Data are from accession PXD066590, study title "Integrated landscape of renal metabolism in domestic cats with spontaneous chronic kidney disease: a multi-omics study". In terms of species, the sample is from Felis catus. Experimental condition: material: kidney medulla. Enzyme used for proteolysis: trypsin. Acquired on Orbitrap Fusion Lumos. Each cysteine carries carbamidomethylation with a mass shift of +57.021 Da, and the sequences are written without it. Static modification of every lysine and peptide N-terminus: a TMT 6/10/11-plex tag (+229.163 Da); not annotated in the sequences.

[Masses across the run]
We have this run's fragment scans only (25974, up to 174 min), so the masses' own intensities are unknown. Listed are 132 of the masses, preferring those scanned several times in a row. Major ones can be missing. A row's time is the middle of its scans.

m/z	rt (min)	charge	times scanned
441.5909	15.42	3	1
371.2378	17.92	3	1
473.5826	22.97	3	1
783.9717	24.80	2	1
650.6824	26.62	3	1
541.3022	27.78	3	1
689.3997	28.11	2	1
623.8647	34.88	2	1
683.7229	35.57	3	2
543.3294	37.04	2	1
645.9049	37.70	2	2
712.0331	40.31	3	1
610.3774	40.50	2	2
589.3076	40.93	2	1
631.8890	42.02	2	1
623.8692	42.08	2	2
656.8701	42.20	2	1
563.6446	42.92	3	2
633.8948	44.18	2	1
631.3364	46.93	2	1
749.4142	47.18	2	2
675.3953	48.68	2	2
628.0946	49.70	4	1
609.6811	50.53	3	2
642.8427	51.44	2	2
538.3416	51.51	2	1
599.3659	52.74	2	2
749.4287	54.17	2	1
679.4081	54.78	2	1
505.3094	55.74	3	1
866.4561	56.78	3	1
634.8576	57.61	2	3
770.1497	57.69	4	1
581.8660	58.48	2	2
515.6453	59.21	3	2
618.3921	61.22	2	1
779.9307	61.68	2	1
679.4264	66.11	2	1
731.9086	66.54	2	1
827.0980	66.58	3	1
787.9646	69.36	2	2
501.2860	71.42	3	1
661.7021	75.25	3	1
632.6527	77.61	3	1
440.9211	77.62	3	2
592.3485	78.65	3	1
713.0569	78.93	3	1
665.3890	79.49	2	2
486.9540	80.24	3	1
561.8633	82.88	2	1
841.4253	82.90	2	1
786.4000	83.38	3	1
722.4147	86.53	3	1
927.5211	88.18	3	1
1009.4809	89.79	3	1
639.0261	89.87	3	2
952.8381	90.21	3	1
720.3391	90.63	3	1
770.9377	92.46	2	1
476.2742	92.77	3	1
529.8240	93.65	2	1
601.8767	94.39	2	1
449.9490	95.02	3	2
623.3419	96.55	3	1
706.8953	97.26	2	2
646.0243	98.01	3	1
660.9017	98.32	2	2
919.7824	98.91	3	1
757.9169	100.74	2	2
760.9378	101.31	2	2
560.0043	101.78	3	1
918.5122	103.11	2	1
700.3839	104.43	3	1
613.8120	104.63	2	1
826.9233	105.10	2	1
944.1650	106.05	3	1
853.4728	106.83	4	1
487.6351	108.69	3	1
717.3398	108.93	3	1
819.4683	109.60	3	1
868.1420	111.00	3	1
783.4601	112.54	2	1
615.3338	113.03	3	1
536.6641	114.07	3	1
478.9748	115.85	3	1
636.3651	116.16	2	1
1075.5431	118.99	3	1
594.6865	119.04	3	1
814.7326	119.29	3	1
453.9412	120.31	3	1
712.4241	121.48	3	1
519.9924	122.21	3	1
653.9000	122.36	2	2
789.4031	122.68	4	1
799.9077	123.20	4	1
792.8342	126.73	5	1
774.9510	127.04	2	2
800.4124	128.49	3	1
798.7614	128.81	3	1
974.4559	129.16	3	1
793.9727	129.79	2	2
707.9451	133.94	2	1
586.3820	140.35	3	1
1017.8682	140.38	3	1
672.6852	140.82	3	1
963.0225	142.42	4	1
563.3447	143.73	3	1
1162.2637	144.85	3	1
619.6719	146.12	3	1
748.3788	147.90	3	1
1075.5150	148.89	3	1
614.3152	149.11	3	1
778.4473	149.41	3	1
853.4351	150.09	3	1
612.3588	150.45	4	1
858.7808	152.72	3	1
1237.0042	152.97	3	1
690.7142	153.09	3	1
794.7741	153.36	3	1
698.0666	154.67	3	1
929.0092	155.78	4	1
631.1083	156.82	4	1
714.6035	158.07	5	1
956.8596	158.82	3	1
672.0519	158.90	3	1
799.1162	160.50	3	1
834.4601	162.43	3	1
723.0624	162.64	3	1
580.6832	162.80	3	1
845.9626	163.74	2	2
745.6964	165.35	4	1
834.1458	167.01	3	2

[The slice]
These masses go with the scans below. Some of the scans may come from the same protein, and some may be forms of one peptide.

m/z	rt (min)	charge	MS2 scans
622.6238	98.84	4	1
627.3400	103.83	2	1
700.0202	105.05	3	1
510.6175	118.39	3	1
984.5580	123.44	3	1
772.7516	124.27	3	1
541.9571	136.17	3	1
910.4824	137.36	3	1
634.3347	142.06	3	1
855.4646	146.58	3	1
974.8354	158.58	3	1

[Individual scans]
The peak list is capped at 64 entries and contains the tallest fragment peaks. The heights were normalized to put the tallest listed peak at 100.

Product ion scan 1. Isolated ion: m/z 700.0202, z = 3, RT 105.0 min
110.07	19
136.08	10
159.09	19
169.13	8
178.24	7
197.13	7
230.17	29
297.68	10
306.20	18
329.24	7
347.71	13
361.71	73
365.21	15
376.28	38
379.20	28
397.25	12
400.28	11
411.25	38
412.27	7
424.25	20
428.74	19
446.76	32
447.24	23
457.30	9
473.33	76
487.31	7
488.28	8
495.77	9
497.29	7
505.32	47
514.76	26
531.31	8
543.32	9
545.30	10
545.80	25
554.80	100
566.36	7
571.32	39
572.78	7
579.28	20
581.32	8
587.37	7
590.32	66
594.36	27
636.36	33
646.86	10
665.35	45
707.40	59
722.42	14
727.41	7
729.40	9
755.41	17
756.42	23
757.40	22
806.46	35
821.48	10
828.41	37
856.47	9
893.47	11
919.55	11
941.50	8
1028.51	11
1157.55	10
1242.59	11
Ion assignments: 110.07 imm. H, 136.08 imm. Y, 159.09 imm. W, 230.17 tag ion, 376.28 y1, 379.20 b4(2+), 424.25 b2, 428.74 b5(2+), 487.31 y2-H2O, 505.32 y2, 514.76 b7(2+), 543.32 a3, 571.32 b3, 579.28 b8(2+), 665.35 y3, 729.40 a4, 757.40 b4, 828.41 y4, 856.47 b5, 941.50 y5, 1028.51 b7, 1157.55 b8, 1242.59 y8
Rank 1: GHFWVGDELYCEK
Posterior probability: 0.99
Other contenders: none in contention
Probably mixed in: GLGHQVATDALVAMEK [z=3] - 400.28 b2, 457.30 b3, 594.36 b4, 636.36 y3, 707.40 y4, 722.42 b5, 806.46 y5, 821.48 b6, 919.55 y6

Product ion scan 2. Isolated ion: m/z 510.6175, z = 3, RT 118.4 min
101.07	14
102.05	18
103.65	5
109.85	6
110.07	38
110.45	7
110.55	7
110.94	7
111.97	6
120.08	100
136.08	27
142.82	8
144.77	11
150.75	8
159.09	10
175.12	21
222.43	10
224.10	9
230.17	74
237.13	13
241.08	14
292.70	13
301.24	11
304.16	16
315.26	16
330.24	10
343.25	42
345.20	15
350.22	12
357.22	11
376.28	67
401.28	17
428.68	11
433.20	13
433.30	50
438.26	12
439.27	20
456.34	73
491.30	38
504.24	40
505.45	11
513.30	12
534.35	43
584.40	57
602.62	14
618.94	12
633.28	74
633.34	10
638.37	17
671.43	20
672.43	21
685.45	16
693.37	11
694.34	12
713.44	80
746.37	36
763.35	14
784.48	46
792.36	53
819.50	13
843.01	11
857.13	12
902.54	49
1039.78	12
Ion assignments: 101.07 imm. Q, 102.05 imm. E, 175.12 y1, 230.17 tag ion, 304.16 y2, 315.26 a1, 343.25 b1, 433.20 y3, 456.34 b2, 504.24 y4, 584.40 b3, 633.28 y5, 685.45 a4, 713.44 b4, 746.37 y6, 784.48 b5
Rank 1: LLQEALEAEER
Posterior probability: 0.99
Other contenders: none in contention

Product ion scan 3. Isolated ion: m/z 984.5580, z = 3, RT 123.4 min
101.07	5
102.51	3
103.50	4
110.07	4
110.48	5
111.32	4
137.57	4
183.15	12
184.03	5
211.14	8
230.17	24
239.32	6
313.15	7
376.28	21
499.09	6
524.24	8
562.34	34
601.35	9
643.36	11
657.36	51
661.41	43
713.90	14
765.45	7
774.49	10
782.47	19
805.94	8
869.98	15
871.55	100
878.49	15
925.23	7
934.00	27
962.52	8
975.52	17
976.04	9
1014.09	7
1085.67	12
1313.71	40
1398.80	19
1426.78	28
Ion assignments: 101.07 imm. Q, 183.15 internal LP-CO, 211.14 internal LP, 230.17 tag ion, 313.15 internal PSQ, 376.28 y1, 562.34 y3, 657.36 b10(2+), 661.41 y4, 713.90 b11(2+), 765.45 b5-NH3, 774.49 y5, 782.47 b5, 805.94 b13(2+), 869.98 b14(2+), 871.55 y6, 934.00 b15(2+), 975.52 b16-H2O(2+), 1085.67 y8, 1313.71 b10, 1398.80 a11, 1426.78 b11
Rank 1: VRPAEPFTGELPSQQTLPIVGEK
Posterior probability: 0.99
Other contenders: none in contention

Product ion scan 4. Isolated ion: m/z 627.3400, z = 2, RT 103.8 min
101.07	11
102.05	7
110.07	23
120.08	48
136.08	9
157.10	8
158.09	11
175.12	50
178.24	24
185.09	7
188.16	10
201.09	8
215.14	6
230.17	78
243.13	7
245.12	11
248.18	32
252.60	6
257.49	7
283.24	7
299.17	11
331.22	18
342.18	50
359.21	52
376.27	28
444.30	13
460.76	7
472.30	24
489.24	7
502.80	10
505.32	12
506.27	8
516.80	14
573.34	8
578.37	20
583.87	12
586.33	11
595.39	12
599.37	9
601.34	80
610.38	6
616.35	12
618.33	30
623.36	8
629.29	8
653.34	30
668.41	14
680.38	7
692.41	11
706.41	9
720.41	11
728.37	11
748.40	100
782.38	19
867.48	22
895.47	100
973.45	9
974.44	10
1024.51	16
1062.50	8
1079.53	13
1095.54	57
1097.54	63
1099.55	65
Ion assignments: 102.05 imm. E, 120.08 imm. F, 157.10 internal PS-CO, 158.09 y1-NH3, 175.12 y1, 185.09 internal PS, 215.14 internal IE-CO, 230.17 tag ion, 243.13 internal IE, 245.12 y2-NH3, 331.22 a1, 342.18 y3-NH3, 359.21 b1, 444.30 a2, 472.30 b2, 489.24 y4-NH3, 506.27 y4, 573.34 a3, 601.34 b3, 618.33 p-H2O(2+), 653.34 y5, 720.41 a4, 748.40 b4, 782.38 y6, 867.48 a5, 895.47 b5
Rank 1: EIEFFPSR
Posterior probability: 0.99
Other contenders: none in contention

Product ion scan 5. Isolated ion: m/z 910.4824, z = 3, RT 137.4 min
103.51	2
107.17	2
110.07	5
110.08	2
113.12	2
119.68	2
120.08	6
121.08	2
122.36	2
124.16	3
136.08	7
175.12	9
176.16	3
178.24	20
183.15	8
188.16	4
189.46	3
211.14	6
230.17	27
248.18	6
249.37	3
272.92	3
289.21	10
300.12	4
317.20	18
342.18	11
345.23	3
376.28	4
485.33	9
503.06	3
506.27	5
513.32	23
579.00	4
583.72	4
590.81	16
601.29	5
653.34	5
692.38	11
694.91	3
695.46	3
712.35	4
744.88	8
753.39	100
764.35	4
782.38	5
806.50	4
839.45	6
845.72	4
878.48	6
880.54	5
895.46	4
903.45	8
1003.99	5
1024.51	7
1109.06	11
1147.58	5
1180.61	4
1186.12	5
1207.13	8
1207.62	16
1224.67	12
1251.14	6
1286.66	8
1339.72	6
Relative to scan 4, the neutral mass is about 1475.76 Da heavier. The peaks in common include that scan's y1, y4, y5 and y6.
Ion assignments: 120.08 imm. F, 175.12 y1, 183.15 internal PI-CO, 211.14 internal PI, 230.17 tag ion, 289.21 a1, 300.12 internal PSD, 317.20 b1, 342.18 y3-NH3, 485.33 a3, 506.27 y4, 513.32 b3, 590.81 y9(2+), 653.34 y5, 744.88 y12-NH3(2+), 753.39 y12(2+), 782.38 y6, 806.50 b6-H2O, 895.46 y7, 1003.99 y17(2+), 1024.51 y8, 1109.06 y19(2+), 1180.61 y9, 1186.12 b19(2+), 1207.13 y21(2+), 1207.62 y21(2+) 13C, 1224.67 b10
Rank 1: SPVPITTPSDPIDREIEFFPSR
Posterior probability: 0.99
Other contenders: none in contention

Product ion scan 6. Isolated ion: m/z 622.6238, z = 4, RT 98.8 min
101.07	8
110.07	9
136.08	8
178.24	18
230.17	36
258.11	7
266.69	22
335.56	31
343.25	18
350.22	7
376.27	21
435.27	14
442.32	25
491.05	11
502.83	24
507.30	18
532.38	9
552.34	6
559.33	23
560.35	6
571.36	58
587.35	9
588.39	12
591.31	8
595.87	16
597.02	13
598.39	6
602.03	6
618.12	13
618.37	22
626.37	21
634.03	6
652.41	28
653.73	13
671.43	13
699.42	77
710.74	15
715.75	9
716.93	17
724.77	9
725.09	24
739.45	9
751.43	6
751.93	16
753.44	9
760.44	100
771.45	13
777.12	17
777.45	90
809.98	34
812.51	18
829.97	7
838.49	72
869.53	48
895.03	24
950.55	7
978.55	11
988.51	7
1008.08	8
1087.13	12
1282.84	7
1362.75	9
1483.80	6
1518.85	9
Ion assignments: 101.07 imm. Q, 230.17 tag ion, 258.11 internal EQ, 266.69 y2(2+), 335.56 y4(3+), 343.25 b1, 376.27 y1, 435.27 y7(3+), 442.32 b2, 502.83 y4(2+), 507.30 y9(3+), 532.38 y2, 559.33 y11(3+), 560.35 y5(2+), 571.36 b3, 587.35 y6-NH3(2+), 595.87 y6(2+), 597.02 y12(3+), 618.12 p-H2O(4+), 618.37 p-NH3(4+), 652.41 y7(2+), 671.43 a4, 699.42 b4, 715.75 y15(3+), 716.93 y8(2+), 751.43 y9-H2O(2+), 751.93 y9-NH3(2+), 760.44 y9(2+), 809.98 y10(2+), 812.51 b5, 829.97 y11-NH3(2+), 838.49 y11(2+), 869.53 b6, 895.03 y12(2+), 950.55 y13-NH3(2+), 978.55 b14(2+)
Rank 1: LVEQLGVSELADKDRK
Posterior probability: 0.99
Other contenders: none in contention

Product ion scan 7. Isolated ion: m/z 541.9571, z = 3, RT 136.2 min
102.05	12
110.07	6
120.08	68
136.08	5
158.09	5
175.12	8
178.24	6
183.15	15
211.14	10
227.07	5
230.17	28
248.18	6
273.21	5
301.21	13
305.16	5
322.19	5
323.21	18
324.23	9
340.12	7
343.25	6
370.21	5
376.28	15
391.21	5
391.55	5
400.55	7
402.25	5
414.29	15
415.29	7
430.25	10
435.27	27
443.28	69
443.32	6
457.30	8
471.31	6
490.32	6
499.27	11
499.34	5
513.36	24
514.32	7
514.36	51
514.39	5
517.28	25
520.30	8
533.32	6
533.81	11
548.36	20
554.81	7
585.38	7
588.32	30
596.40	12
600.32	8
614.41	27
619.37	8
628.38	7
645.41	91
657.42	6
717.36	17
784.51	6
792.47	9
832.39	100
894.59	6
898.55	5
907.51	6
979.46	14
Ion assignments: 102.05 imm. E, 120.08 imm. F, 158.09 y1-NH3, 175.12 y1, 183.15 internal PI-CO, 211.14 internal PI, 230.17 tag ion, 273.21 a1, 301.21 b1, 305.16 y2-NH3, 322.19 y2, 323.21 y5(2+), 324.23 internal PIL, 402.25 a2, 430.25 b2, 435.27 y3, 499.27 b3-H2O, 517.28 b3, 548.36 y4, 588.32 b4, 628.38 y5-NH3, 645.41 y5, 717.36 b5, 792.47 y6, 832.39 b6, 907.51 y7, 979.46 b7
Rank 1: AESAEDFPILFR
Posterior probability: 0.99
Other contenders: none in contention

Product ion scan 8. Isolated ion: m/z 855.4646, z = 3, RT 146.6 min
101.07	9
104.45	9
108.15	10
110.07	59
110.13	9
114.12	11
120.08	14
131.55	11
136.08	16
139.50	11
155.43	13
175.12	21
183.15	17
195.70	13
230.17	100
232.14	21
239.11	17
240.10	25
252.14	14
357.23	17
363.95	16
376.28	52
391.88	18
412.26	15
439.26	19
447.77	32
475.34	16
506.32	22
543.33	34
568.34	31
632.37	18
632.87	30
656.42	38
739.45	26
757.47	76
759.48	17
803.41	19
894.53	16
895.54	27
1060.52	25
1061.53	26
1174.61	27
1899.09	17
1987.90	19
Ion assignments: 101.07 imm. Q, 110.07 imm. H, 175.12 y1, 230.17 tag ion, 232.14 y2, 447.77 b6(2+), 543.33 b3, 568.34 b8(2+), 632.37 b9(2+), 656.42 b4, 739.45 b5-H2O, 757.47 b5, 803.41 y7, 894.53 b6, 1060.52 y9, 1061.53 y9 13C
Rank 1: IAEITHLQQQLQEAQQMLGR
Posterior probability: 0.99
Other contenders: none in contention

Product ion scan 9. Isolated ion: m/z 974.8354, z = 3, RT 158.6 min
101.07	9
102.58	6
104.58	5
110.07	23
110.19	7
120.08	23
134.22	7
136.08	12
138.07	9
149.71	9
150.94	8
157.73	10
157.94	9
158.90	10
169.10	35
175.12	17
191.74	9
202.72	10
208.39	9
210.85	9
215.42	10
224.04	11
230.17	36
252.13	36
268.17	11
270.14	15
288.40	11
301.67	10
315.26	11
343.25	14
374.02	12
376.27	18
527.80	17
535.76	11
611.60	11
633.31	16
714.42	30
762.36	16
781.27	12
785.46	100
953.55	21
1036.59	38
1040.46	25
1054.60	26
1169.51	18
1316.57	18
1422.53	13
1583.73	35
Ion assignments: 101.07 imm. Q, 120.08 imm. F, 169.10 internal AP, 175.12 y1, 230.17 tag ion, 252.13 internal PAT-H2O, 268.17 internal PAV, 270.14 internal PAT, 315.26 a1, 343.25 b1, 633.31 y5, 714.42 b4, 762.36 y6, 785.46 b5, 953.55 b7, 1036.59 b8-H2O, 1040.46 y8, 1054.60 b8, 1169.51 y9, 1316.57 y10, 1583.73 y13
Rank 1: IIEEAPATIATPAVFEFMEQCAVR
Posterior probability: 0.99
Other contenders: none in contention

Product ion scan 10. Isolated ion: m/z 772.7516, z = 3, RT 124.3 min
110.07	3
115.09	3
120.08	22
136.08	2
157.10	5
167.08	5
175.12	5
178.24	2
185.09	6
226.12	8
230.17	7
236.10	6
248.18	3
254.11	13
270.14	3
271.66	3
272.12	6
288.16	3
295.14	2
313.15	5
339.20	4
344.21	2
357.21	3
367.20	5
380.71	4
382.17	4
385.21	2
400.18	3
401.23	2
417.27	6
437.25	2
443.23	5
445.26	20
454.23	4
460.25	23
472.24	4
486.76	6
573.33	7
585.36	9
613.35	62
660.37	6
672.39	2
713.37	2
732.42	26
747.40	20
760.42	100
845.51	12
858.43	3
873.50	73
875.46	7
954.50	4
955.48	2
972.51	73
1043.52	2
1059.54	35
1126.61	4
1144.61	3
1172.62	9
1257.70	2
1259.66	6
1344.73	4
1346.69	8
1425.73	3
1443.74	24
Ion assignments: 120.08 imm. F, 157.10 internal PS-CO, 167.08 internal PS-H2O, 175.12 y1, 185.09 internal PS, 226.12 internal PQ, 230.17 tag ion, 254.11 internal PSS-H2O, 270.14 internal TPA, 272.12 internal PSS, 288.16 internal SSL, 295.14 internal SPQ-H2O, 313.15 internal SPQ, 344.21 b2, 385.21 internal LPSS, 400.18 internal SPQS, 417.27 a3, 443.23 y4-NH3, 445.26 b3, 460.25 y4, 472.24 internal PSSLS, 486.76 y9(2+), 573.33 y5, 585.36 a5, 613.35 b5, 660.37 y6, 713.37 y14-H2O(2+), 732.42 a6, 747.40 y7, 760.42 b6, 845.51 a7, 858.43 y8-NH3, 873.50 b7, 875.46 y8, 954.50 y9-H2O, 955.48 y9-NH3, 972.51 y9, 1059.54 y10, 1126.61 b10-H2O, 1144.61 b10, 1172.62 y11, 1257.70 b11, 1259.66 y12, 1344.73 b12, 1346.69 y13, 1425.73 y14-H2O, 1443.74 y14
Rank 1: GGTPAFLPSSLSPQSSLPTSR
Posterior probability: 0.99
Other contenders: none in contention

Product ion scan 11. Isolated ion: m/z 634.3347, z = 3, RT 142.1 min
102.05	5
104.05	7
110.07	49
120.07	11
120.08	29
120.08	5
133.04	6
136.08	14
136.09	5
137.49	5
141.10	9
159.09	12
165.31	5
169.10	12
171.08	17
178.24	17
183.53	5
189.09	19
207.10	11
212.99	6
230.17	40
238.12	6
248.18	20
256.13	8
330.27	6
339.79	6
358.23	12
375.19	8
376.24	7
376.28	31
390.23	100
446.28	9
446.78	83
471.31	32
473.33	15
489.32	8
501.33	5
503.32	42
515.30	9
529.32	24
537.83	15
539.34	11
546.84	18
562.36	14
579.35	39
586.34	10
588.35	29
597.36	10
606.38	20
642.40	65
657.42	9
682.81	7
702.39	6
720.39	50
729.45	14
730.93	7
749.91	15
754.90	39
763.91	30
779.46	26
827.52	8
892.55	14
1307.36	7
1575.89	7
Ion assignments: 102.05 y1-H2O, 104.05 imm. M, 110.07 imm. H, 120.07 y1, 141.10 internal PA-CO, 169.10 internal PA, 189.09 y2-H2O, 207.10 y2, 230.17 tag ion, 238.12 internal SPA-H2O, 256.13 internal SPA, 375.19 y4, 390.23 b5(2+), 446.78 b6(2+), 501.33 a3, 503.32 b7(2+), 529.32 b3, 537.83 b8-H2O(2+), 546.84 b8(2+), 588.35 b9-H2O(2+), 597.36 b9(2+), 642.40 b4, 720.39 b11(2+), 754.90 b12-H2O(2+), 763.91 b12(2+), 779.46 b5, 892.55 b6
Rank 1: AEVIHLLSTMDSPAST
Posterior probability: 0.99
Other contenders: none in contention

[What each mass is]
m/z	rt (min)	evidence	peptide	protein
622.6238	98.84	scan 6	LVEQLGVSELADKDRK	ACACB
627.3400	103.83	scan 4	EIEFFPSR	ACACB
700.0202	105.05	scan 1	GHFWVGDELYCEK	PDZ and LIM domain protein 2 (A0ABI8A1V2)
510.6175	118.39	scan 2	LLQEALEAEER	PDZ and LIM domain protein 2 (A0ABI8A1V2)
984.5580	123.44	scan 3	VRPAEPFTGELPSQQTLPIVGEK	ACACB
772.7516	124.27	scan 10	GGTPAFLPSSLSPQSSLPTSR	PDZ and LIM domain protein 2 (A0ABI8A1V2)
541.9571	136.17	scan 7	AESAEDFPILFR	ACACB
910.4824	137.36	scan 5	SPVPITTPSDPIDREIEFFPSR	ACACB
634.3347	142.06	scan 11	AEVIHLLSTMDSPAST	ACACB
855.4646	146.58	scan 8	IAEITHLQQQLQEAQQMLGR	ITSN1
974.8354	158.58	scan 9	IIEEAPATIATPAVFEFMEQCAVR	ACACB

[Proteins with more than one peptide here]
- Scans 1, 2 and 10: 3 peptides of PDZ and LIM domain protein 2 (A0ABI8A1V2). These scans cover residues 305-336 and 385-397 of its 413 residues.
- Scans 3, 4, 5, 6, 7, 9 and 11: 7 peptides of acetyl-CoA carboxylase (ACACB, A0ABI8AE72). These scans cover residues 465-476, 528-551, 967-989, 2017-2038, 2256-2271 and 2441-2456 of its 2456 residues.